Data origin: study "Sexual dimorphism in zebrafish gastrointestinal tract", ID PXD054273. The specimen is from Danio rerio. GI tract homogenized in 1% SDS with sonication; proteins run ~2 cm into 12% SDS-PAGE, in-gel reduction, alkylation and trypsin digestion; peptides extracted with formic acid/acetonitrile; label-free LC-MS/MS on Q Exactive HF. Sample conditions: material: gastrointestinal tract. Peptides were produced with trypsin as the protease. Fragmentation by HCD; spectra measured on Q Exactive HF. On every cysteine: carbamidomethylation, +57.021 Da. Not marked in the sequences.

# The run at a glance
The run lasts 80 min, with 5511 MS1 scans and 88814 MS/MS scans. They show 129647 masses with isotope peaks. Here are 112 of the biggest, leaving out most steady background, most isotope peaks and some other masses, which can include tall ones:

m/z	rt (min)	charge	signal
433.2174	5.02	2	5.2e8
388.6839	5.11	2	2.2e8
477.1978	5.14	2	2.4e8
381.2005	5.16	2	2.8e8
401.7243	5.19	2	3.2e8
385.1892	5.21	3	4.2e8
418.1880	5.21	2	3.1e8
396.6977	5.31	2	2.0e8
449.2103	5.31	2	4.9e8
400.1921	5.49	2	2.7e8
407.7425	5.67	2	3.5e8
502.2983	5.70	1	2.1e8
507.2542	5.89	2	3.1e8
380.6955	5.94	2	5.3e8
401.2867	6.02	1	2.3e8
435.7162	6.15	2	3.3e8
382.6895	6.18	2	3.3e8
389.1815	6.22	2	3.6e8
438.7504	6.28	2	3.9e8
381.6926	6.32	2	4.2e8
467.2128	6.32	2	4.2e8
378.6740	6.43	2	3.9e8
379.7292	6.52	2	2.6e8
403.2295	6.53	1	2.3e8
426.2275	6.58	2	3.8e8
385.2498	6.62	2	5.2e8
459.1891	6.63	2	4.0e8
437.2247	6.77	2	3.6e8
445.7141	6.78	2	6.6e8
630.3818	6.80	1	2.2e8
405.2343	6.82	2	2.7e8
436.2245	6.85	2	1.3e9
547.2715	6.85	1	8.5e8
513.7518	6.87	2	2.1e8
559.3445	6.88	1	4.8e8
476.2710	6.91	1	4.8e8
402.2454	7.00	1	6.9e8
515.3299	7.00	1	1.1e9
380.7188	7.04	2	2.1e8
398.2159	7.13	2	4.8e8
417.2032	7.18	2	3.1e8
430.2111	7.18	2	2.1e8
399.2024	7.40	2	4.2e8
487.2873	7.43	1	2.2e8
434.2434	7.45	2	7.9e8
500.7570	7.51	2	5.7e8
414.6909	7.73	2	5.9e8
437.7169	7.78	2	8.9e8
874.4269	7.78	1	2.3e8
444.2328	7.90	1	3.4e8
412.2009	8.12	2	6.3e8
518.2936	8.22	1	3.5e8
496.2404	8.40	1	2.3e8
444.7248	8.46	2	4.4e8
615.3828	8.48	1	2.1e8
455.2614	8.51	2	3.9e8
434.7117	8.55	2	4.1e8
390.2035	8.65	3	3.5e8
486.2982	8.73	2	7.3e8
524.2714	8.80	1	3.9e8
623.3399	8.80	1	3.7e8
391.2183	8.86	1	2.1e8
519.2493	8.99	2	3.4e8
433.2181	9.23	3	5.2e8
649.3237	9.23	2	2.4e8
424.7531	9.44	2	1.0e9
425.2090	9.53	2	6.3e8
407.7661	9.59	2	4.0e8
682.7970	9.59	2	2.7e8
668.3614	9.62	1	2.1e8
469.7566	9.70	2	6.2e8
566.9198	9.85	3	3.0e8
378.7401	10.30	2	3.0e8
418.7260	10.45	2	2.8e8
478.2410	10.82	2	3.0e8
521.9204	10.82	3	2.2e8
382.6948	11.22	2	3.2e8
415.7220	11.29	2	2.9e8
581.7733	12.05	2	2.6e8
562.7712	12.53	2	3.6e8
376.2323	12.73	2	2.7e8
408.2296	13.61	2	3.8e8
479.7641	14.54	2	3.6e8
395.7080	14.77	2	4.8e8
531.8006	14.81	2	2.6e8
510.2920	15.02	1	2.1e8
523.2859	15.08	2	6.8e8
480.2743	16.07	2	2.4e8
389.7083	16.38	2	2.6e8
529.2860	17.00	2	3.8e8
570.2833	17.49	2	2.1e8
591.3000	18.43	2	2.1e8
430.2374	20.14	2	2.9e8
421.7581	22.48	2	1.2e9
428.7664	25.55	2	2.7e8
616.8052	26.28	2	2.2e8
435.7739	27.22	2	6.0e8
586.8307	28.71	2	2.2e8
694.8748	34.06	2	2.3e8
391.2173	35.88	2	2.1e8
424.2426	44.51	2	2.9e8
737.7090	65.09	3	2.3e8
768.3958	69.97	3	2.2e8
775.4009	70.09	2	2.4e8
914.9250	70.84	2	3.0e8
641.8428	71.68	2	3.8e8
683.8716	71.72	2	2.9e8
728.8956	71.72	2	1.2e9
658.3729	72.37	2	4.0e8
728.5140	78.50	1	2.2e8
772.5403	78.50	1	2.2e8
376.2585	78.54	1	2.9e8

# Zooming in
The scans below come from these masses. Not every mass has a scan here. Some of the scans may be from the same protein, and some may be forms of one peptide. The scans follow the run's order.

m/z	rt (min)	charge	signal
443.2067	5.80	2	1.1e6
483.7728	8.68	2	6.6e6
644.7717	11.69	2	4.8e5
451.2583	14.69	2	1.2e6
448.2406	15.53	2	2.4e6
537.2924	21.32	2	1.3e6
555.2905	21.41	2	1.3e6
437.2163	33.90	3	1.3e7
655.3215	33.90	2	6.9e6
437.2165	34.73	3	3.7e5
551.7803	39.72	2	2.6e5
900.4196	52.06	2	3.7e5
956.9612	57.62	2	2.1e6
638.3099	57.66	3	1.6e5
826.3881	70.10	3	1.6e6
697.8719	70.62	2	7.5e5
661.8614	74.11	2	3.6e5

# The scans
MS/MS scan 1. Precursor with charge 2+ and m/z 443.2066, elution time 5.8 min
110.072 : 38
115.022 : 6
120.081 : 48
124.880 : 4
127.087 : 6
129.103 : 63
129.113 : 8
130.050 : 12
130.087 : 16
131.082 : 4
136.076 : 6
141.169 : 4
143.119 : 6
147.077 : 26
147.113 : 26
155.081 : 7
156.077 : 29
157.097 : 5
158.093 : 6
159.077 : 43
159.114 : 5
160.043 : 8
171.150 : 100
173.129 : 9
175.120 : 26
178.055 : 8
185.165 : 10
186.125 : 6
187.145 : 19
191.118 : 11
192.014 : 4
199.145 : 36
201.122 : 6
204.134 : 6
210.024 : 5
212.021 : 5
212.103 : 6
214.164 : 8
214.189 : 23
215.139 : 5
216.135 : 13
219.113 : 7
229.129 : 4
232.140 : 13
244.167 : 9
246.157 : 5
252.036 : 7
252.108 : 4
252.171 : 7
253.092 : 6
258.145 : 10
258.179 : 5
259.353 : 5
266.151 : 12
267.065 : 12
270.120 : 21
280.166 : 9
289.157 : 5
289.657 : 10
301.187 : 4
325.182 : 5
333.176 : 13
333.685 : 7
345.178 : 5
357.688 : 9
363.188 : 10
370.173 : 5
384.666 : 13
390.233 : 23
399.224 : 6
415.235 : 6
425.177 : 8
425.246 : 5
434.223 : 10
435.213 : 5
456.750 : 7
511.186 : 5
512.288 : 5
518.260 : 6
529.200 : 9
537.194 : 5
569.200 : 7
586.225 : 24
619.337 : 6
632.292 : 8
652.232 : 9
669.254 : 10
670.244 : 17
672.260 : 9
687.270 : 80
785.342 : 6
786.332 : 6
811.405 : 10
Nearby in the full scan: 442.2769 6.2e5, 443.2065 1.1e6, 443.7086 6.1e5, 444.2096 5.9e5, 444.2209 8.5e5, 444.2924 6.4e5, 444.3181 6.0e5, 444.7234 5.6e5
Peptide call: VVTGGSDNH
Estimated confidence: 0.99
Fragment annotation:
171.150: a2
687.270: y7
110.072: immonium H
199.145: b2
156.077: y1
586.225: y6
270.120: y2
670.244: y7-NH3
384.666: y8-H2O^2+
669.254: y7-H2O
258.145: internal VTG
529.200: y5
569.200: y6-NH3
253.092: y2-NH3
786.332: y8
511.186: y5-H2O
252.108: y2-H2O

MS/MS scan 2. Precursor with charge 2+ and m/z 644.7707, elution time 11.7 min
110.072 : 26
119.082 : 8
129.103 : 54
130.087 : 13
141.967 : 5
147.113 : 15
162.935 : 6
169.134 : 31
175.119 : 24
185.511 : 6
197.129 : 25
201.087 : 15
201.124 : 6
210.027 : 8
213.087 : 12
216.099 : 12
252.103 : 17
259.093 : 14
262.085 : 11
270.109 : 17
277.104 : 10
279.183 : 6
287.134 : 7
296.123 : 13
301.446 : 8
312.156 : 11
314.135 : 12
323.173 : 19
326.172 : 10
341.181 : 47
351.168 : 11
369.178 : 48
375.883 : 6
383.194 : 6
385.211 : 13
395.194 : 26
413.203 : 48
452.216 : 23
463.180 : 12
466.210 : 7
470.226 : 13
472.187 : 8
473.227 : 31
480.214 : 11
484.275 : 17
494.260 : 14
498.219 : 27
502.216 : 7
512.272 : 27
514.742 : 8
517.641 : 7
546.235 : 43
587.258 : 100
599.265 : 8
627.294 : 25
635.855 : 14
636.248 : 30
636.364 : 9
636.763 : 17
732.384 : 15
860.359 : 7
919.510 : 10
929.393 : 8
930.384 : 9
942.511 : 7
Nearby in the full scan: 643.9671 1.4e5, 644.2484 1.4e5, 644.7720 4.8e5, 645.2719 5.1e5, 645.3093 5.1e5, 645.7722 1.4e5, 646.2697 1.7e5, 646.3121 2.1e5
Peptide call: not identified

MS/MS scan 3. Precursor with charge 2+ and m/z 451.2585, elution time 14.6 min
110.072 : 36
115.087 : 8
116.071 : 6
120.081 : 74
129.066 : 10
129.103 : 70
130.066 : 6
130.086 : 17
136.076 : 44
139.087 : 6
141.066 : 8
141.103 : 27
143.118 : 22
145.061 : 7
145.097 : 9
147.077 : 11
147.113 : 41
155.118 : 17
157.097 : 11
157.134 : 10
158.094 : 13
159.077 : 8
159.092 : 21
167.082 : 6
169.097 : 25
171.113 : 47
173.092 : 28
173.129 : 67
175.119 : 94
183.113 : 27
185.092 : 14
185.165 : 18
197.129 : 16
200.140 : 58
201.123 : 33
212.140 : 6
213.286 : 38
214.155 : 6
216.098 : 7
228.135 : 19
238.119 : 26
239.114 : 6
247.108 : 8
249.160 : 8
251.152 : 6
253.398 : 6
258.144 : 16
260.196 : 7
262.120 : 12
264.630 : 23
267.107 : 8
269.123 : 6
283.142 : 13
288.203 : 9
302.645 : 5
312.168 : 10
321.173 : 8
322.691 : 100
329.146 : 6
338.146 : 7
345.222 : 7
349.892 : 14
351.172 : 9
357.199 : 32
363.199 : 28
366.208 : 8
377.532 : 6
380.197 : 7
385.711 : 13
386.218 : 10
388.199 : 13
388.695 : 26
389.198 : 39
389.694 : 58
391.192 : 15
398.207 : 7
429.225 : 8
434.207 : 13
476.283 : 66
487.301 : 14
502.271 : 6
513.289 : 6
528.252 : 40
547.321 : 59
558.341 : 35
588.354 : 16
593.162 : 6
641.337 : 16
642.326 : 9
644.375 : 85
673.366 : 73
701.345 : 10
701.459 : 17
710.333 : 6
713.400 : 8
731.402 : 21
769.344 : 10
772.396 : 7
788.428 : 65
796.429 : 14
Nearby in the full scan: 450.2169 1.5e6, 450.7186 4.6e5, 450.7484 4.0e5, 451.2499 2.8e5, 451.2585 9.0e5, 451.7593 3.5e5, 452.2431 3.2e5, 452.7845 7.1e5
Peptide call: LGSPALTSR
Estimated confidence: 0.99
Fragment annotation:
322.691: y6^2+
175.119: y1
644.375: y6
476.283: y4
788.428: y8
547.321: y5
171.113: b2
357.199: y7-H2O^2+
363.199: y3
143.118: a2
731.402: y7
258.144: b3
158.094: y1-NH3
385.711: y8-H2O^2+
366.208: y7^2+
713.400: y7-H2O

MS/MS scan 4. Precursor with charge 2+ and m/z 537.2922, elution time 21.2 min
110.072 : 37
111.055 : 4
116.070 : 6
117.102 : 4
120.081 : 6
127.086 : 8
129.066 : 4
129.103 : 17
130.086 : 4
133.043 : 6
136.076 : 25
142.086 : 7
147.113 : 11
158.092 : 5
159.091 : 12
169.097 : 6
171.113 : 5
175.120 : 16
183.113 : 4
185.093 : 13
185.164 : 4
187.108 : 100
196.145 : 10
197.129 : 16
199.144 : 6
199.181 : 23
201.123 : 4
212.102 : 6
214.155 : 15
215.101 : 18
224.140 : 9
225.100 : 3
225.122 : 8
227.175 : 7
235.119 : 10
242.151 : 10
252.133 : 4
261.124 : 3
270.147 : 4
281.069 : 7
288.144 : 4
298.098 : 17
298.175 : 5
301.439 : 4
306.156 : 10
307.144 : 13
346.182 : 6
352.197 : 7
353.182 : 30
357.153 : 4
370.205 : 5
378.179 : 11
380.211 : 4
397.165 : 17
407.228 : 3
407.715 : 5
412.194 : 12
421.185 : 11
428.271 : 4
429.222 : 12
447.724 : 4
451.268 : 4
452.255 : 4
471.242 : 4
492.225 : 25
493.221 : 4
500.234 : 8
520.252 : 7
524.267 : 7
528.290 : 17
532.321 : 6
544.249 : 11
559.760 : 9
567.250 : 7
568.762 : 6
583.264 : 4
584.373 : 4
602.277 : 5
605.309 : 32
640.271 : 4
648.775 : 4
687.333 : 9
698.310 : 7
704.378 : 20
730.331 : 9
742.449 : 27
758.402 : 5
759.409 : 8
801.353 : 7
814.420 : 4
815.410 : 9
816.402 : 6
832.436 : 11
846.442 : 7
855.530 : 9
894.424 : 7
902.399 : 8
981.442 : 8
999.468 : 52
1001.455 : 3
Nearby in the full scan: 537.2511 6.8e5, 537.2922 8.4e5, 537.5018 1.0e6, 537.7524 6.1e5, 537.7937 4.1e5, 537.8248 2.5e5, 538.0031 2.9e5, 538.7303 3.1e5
Peptide call: QLQVLANCK
Estimated confidence: 0.99
Fragment annotation:
605.309: y5
353.182: b3-NH3
492.225: y4
704.378: y6
129.103: y1-H2O
528.290: p-H2O^2+
214.155: a2
307.144: y2
421.185: y3
147.113: y1
832.436: y7
242.151: b2
224.140: b2-H2O
815.410: y7-NH3
225.122: b2-NH3
352.197: b3-H2O
133.043: immonium C(cam)
370.205: b3
451.268: b4-H2O
130.086: y1-NH3
452.255: b4-NH3

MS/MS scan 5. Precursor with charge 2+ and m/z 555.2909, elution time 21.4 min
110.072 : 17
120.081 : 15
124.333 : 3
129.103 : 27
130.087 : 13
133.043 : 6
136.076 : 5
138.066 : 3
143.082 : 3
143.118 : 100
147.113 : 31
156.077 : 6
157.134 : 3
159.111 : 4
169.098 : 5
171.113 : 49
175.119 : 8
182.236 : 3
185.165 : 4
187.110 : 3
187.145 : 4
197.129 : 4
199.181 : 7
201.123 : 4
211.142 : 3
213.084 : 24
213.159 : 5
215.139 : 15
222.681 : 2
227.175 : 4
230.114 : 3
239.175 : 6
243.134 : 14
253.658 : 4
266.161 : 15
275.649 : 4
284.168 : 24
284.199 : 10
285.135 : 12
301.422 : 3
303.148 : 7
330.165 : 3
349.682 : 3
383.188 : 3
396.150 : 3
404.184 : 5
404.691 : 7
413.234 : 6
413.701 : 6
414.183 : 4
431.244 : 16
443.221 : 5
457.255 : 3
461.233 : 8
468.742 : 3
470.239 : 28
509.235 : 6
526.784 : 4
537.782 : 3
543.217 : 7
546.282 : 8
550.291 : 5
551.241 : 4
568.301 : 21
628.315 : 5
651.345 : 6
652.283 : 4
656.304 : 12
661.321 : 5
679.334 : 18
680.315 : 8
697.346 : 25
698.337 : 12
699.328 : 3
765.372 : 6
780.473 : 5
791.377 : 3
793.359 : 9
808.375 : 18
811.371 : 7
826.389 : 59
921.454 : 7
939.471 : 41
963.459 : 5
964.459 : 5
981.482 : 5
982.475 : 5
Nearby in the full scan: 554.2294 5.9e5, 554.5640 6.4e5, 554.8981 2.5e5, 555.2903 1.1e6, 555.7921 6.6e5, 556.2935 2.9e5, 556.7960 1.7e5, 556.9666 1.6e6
Peptide call: GLLEEHFHK
Estimated confidence: 0.99
Fragment annotation:
143.118: a2
826.389: y6
171.113: b2
939.471: y7
147.113: y1
470.239: y7^2+
129.103: y1-H2O
697.346: y5
284.168: y2
568.301: y4
679.334: b6
808.375: y6-H2O
110.072: immonium H
431.244: y3
266.161: y2-H2O
120.081: immonium F
215.139: internal LE-CO
243.134: internal LE
130.087: y1-NH3
285.135: internal HF
284.199: b3
680.315: y5-NH3
461.233: y7-H2O^2+
546.282: p-H2O^2+
199.181: internal LL-CO
404.691: y6-H2O^2+
921.454: y7-H2O
509.235: internal LEEH
413.701: b7^2+
651.345: a6
413.234: b4
964.459: b8 isotope
550.291: y4-H2O
963.459: b8
661.321: b6-H2O
227.175: internal LL
526.784: y8^2+
551.241: internal EHFH
396.150: internal EEH

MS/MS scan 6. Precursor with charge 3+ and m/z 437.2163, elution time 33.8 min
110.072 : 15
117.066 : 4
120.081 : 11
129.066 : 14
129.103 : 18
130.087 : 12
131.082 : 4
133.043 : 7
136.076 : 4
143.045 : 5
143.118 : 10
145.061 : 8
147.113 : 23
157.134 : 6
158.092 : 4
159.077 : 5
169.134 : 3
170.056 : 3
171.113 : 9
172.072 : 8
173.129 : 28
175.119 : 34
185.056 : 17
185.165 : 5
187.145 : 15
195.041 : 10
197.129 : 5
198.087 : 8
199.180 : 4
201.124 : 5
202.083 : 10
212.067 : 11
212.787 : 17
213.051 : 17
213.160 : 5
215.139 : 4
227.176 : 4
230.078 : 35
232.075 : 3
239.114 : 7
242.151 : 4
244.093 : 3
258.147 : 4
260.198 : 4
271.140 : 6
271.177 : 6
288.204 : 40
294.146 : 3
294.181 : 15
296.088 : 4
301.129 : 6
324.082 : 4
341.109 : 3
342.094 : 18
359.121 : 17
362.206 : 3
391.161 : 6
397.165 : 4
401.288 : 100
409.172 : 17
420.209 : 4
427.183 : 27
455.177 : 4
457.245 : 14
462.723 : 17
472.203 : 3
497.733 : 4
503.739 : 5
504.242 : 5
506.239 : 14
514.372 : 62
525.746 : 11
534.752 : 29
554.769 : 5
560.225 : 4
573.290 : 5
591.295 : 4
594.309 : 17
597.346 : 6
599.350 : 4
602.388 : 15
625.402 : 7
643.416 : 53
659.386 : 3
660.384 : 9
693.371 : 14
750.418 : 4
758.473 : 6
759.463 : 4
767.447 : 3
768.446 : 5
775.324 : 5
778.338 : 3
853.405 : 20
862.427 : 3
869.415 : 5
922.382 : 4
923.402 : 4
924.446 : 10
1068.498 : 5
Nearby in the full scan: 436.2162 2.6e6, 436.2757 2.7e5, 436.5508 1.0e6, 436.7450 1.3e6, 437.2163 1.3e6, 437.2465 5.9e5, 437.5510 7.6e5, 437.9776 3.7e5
Peptide call: GALGSACVHYFK
Estimated confidence: 0.99
Fragment annotation:
534.752: y9^2+
147.113: y1
853.405: b9
129.103: y1-H2O
462.723: y7^2+
594.309: y4
294.181: y2
110.072: immonium H
457.245: b6
693.371: y5
506.239: y8^2+
129.066: b2
130.087: y1-NH3
525.746: y9-H2O^2+
120.081: immonium F
924.446: y7
133.043: immonium C(cam)
1068.498: y9
397.165: internal CVH
242.151: b3
136.076: immonium Y
591.295: y10^2+
497.733: y8-NH3^2+
258.147: internal LGS

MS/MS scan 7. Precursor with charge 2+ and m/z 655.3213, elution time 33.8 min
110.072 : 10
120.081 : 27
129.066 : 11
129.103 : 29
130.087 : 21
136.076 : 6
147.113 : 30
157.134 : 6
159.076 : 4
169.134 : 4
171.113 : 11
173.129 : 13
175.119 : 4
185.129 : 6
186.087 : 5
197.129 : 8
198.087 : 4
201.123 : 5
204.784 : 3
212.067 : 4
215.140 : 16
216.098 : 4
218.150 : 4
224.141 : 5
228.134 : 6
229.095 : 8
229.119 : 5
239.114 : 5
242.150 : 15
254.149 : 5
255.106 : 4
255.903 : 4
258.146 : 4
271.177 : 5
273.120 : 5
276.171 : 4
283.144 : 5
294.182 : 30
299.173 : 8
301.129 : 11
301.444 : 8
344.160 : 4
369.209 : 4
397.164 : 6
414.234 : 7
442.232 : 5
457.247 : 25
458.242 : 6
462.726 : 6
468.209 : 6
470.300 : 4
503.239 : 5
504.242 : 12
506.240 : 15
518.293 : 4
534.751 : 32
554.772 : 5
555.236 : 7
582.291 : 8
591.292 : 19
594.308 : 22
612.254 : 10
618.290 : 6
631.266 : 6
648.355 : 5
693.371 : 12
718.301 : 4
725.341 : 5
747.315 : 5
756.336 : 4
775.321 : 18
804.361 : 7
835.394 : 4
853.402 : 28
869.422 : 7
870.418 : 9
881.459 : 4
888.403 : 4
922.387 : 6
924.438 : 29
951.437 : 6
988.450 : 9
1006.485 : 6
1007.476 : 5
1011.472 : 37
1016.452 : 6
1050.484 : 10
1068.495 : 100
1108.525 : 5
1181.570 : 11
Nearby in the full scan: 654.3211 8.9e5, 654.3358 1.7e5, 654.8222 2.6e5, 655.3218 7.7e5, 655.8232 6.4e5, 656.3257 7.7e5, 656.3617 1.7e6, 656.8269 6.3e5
Same neutral mass as scan 6, in a different charge state and at about the same time. Shared peaks include that scan's y4, y5, y7, y7^2+, y8^2+, y9, y9^2+ and y10^2+.
Peptide call: GALGSACVHYFK
Estimated confidence: 0.99
Fragment annotation:
1068.495: y9
1011.472: y8
534.751: y9^2+
147.113: y1
294.182: y2
924.438: y7
129.103: y1-H2O
853.402: b9
120.081: immonium F
457.247: b6
594.308: y4
130.087: y1-NH3
591.292: y10^2+
506.240: y8^2+
242.150: b3
693.371: y5
1181.570: y10
129.066: b2
301.129: internal HY
171.113: internal LG
110.072: immonium H
1050.484: y9-H2O
582.291: y10-H2O^2+
299.173: b4
1016.452: b10
185.129: internal AL
462.726: y7^2+
397.164: internal CVH
136.076: immonium Y
157.134: internal AL-CO
618.290: y11-NH3^2+
224.141: b3-H2O
271.177: a4
198.087: internal GSA-H2O
258.146: internal LGS
276.171: y2-H2O
159.076: internal SA
835.394: b9-H2O
216.098: internal GSA

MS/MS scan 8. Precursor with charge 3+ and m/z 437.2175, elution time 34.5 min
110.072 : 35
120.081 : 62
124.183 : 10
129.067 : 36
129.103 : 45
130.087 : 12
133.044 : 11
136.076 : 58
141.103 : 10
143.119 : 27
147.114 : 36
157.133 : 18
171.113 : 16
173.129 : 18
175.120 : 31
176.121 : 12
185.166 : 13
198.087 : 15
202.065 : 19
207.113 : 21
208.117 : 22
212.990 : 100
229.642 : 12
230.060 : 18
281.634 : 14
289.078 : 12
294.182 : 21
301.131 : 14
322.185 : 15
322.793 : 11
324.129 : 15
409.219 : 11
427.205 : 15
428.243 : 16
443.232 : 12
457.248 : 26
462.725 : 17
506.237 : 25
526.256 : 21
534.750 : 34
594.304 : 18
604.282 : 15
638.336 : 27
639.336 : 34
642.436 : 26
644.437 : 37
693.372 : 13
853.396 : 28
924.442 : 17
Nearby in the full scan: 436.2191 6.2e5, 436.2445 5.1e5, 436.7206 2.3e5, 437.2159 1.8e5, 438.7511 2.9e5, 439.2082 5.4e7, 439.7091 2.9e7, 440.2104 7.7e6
The same neutral mass as scan 7, at another charge. Recurring here: that scan's y1, y2, y4, y5, y7, y7^2+, y8^2+ and y9^2+.
Peptide call: GALGSACVHYFK
Estimated confidence: 0.99
Fragment annotation:
120.081: immonium F
136.076: immonium Y
129.103: y1-H2O
147.114: y1
129.067: b2
110.072: immonium H
534.750: y9^2+
853.396: b9
457.248: b6
506.237: y8^2+
294.182: y2
594.304: y4
924.442: y7
462.725: y7^2+
427.205: b9^2+
693.372: y5
130.087: y1-NH3
133.044: immonium C(cam)

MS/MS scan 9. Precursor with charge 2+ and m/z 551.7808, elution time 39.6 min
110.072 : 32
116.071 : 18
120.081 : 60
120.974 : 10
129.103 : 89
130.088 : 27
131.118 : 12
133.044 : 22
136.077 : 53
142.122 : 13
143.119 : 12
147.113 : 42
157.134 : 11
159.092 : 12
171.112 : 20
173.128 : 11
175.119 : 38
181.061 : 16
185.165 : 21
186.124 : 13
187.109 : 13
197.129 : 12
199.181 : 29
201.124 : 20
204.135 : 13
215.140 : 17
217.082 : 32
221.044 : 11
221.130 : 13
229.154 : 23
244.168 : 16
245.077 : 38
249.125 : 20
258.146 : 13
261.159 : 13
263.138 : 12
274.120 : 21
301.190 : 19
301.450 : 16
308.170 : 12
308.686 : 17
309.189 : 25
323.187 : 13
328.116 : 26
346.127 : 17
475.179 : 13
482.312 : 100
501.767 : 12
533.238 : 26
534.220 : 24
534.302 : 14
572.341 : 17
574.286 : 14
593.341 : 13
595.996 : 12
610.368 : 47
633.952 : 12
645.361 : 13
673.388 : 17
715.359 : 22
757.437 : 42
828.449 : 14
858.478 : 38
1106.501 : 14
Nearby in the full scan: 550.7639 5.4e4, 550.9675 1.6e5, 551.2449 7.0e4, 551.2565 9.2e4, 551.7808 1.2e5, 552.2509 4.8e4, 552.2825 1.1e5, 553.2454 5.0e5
Peptide call: DETFQPRPL
Estimated confidence: 0.99
Fragment annotation:
482.312: y4
120.081: immonium F
610.368: y5
757.437: y6
858.478: y7
245.077: b2
217.082: a2
328.116: b3-H2O
229.154: y2
346.127: b3
593.341: y5-NH3
475.179: b4-H2O

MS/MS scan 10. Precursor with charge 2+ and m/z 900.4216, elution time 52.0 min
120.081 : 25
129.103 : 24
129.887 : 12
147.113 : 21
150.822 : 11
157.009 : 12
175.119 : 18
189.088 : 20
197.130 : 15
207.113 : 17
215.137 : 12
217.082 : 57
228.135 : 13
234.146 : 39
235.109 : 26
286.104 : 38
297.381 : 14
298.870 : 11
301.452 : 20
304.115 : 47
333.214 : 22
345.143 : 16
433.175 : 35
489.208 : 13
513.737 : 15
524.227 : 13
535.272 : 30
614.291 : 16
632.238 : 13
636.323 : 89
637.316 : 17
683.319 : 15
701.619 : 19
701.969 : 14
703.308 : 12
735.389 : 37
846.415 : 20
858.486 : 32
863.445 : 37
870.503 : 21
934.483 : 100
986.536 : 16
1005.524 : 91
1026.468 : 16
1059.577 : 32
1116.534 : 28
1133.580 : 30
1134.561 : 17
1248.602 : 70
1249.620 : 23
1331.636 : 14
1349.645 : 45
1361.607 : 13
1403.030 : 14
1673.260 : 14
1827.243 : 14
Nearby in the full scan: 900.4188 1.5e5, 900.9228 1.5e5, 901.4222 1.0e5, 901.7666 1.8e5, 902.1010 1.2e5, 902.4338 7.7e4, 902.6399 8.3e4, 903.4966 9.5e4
Peptide call: SESFTDQAAQVTSDVSK
Estimated confidence: 0.99
Fragment annotation:
934.483: y9
1005.524: y10
636.323: y6
1248.602: y12
217.082: b2
304.115: b3
1349.645: y13
234.146: y2
286.104: b3-H2O
735.389: y7
863.445: y8
433.175: b4-H2O
1133.580: y11
535.272: y5
235.109: internal SF
120.081: immonium F
129.103: y1-H2O
333.214: y3
147.113: y1
189.088: a2
846.415: y8-NH3
207.113: internal SF-CO
345.143: internal TDQ
1331.636: y13-H2O
228.135: internal QV

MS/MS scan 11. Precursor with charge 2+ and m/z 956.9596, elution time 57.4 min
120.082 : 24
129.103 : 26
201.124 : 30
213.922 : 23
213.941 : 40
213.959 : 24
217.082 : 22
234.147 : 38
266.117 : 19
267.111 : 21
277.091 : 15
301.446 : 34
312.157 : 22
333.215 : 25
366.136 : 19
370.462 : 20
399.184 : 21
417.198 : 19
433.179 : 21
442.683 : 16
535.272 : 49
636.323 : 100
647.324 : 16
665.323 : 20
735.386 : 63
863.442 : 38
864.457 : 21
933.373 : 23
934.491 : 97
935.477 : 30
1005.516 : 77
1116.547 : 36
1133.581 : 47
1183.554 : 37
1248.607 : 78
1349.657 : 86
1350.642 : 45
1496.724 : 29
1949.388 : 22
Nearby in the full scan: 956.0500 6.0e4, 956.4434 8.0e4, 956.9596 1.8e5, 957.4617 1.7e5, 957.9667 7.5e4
Compared with scan 10, the neutral mass is about 113.08 Da heavier. Recurring here: that scan's y6, y7, y8, y9, y10, y11, y12 and y13. Shifted by that mass: that scan's b3 to 417.198 (b4 here).
Peptide call: LSESFTDQAAQVTSDVSK
Estimated confidence: 0.99
Fragment annotation:
636.323: y6
934.491: y9
1349.657: y13
1248.607: y12
1005.516: y10
735.386: y7
535.272: y5
1133.581: y11
234.147: y2
863.442: y8
1116.547: y11-NH3
201.124: b2
1496.724: y14
129.103: y1-H2O
333.215: y3
120.082: immonium F
312.157: b3-H2O
217.082: internal SE
399.184: b4-H2O
665.323: b6
417.198: b4

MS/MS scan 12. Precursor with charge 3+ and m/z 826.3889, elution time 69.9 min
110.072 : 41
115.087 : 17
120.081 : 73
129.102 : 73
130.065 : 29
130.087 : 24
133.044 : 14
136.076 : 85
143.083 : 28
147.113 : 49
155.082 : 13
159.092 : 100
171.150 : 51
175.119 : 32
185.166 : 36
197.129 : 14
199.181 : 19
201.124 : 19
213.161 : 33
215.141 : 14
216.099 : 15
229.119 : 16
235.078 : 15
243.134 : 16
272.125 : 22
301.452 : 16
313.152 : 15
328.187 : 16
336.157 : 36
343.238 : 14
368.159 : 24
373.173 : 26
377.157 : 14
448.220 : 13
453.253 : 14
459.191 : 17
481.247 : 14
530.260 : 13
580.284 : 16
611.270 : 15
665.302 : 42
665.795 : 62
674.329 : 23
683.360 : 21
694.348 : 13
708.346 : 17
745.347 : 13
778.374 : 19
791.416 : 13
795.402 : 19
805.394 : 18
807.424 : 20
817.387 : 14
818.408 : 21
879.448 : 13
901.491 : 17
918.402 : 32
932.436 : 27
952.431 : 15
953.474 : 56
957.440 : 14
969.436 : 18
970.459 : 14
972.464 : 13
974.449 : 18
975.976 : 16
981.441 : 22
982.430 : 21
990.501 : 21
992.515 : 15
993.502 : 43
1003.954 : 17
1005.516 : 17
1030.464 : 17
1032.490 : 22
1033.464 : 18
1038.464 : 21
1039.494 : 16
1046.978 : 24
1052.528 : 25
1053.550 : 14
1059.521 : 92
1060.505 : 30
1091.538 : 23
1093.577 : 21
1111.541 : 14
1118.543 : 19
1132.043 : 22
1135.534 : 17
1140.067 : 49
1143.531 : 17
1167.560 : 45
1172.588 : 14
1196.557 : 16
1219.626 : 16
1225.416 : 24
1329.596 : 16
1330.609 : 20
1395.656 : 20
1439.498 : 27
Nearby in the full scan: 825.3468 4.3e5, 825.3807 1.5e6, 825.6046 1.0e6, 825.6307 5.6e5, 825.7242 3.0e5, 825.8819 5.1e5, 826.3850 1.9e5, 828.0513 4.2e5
Peptide call: not identified

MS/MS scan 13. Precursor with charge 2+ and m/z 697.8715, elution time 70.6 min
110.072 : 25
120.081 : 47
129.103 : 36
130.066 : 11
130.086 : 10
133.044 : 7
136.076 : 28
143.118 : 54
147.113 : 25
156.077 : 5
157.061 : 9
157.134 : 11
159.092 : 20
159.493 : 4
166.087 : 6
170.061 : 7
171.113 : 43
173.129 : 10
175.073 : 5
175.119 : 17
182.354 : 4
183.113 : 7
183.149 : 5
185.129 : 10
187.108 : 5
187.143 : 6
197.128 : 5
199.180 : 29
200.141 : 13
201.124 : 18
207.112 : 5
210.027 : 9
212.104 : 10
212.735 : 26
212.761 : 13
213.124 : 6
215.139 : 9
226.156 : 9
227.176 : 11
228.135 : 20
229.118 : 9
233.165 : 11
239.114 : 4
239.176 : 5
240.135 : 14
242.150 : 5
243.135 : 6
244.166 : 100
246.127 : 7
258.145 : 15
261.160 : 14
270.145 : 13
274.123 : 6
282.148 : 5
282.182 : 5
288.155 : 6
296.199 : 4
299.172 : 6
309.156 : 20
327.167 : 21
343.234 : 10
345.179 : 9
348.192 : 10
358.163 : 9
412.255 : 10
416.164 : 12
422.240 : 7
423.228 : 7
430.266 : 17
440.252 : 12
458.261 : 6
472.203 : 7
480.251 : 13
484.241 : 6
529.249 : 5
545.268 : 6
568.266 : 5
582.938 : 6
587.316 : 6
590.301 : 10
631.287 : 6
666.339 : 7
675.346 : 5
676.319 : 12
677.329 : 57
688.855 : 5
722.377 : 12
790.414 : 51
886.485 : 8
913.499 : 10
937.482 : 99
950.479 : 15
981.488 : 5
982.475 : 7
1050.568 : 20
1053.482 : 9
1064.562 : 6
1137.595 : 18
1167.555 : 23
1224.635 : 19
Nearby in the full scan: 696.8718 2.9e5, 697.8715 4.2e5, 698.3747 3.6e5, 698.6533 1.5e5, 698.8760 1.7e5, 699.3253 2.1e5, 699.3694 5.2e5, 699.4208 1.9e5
Peptide call: GLSSLFLSCSVPK
Estimated confidence: 0.99
Fragment annotation:
244.166: y2
937.482: y8
677.329: y6
143.118: a2
790.414: y7
120.081: immonium F
171.113: b2
129.103: y1-H2O
147.113: y1
327.167: b4-H2O
1050.568: y9
1224.635: y11
1137.595: y10
201.124: internal LS
430.266: y4
258.145: b3
240.135: b3-H2O
261.160: internal LF
270.145: internal LSS-H2O
440.252: b5-H2O
233.165: internal LF-CO
130.086: y1-NH3
173.129: internal LS-CO
412.255: y4-H2O
348.192: internal SLF
343.234: y3
590.301: y5
226.156: y2-H2O
345.179: b4
157.061: internal SS-H2O
183.113: internal LS-H2O
133.044: immonium C(cam)
288.155: internal LSS
587.316: b6-H2O
458.261: b5
197.128: internal VP
175.073: internal SS
187.108: internal SV

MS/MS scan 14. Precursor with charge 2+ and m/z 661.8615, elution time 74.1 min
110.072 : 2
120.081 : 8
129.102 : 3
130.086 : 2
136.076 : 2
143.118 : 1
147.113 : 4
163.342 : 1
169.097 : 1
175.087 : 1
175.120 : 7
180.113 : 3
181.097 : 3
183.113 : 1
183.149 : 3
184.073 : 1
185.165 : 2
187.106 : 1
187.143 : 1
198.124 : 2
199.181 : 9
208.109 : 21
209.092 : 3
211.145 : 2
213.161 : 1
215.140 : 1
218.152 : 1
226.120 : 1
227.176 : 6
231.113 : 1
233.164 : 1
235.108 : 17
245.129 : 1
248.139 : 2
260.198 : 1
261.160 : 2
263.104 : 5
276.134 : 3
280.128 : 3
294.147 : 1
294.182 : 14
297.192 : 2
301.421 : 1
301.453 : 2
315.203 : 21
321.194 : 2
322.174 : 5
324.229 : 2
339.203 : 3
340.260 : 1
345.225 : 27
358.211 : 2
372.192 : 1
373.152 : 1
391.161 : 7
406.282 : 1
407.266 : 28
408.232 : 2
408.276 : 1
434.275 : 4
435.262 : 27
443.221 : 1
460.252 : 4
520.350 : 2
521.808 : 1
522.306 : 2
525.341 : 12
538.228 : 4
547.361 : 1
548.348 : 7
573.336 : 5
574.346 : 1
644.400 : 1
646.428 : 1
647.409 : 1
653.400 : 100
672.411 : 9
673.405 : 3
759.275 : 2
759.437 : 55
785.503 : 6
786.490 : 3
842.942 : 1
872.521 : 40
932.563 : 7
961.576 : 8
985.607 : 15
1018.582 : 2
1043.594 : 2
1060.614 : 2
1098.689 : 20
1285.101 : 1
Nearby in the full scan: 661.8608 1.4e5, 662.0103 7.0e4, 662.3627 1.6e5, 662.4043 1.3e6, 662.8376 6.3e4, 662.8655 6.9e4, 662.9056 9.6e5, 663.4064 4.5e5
Peptide call: DFQFIFPLPAK
Estimated confidence: 0.99
Fragment annotation:
315.203: y3
235.108: a2
525.341: y5
672.411: y6
120.081: immonium F
391.161: b3
932.563: y8
263.104: b2
147.113: y1
538.228: b4
129.102: y1-H2O
130.086: y1-NH3
1060.614: y9
1043.594: y9-NH3
297.192: y3-H2O
522.306: y9-NH3^2+
218.152: y2
373.152: b3-H2O
Further peaks fit a co-eluting peptide: QPLLLVSLDGLR, charge 2, m/z 662.40; its peaks: y1 175.120, b2 226.120, b3 339.203, y3 345.225, y4 460.252, y5 573.336, y7 759.437, y8 872.521, y9 985.607, y10 1098.689

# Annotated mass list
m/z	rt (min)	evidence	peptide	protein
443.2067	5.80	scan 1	VVTGGSDNH	shmt1
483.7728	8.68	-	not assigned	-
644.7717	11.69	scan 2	not assigned	-
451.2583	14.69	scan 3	LGSPALTSR	shmt1
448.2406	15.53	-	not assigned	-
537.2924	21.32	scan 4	QLQVLANCK	shmt1
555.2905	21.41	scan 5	GLLEEHFHK	shmt1
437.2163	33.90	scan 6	GALGSACVHYFK	qdpra
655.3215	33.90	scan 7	GALGSACVHYFK	qdpra
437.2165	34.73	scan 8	GALGSACVHYFK	qdpra
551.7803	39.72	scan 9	DETFQPRPL	pcsk1
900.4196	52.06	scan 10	SESFTDQAAQVTSDVSK	qdpra
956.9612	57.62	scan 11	LSESFTDQAAQVTSDVSK	qdpra
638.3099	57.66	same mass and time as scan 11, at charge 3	LSESFTDQAAQVTSDVSK	qdpra
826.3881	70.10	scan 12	not assigned	-
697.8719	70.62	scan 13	GLSSLFLSCSVPK	ppme1
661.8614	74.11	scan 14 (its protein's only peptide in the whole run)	DFQFIFPLPAK	nlrc3l (rests on one peptide)

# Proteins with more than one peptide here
- Scans 1, 3, 4 and 5: 4 peptides of Serine hydroxymethyltransferase (shmt1, Q7SXN1). These scans cover residues 325-333, 346-354 and 400-417 of its 481 residues.
- Scans 6, 7, 8, 10 and 11: 3 peptides of Dihydropteridine reductase (qdpra, A7YT77). These scans cover residues 14-25 and 50-67 of its 237 residues.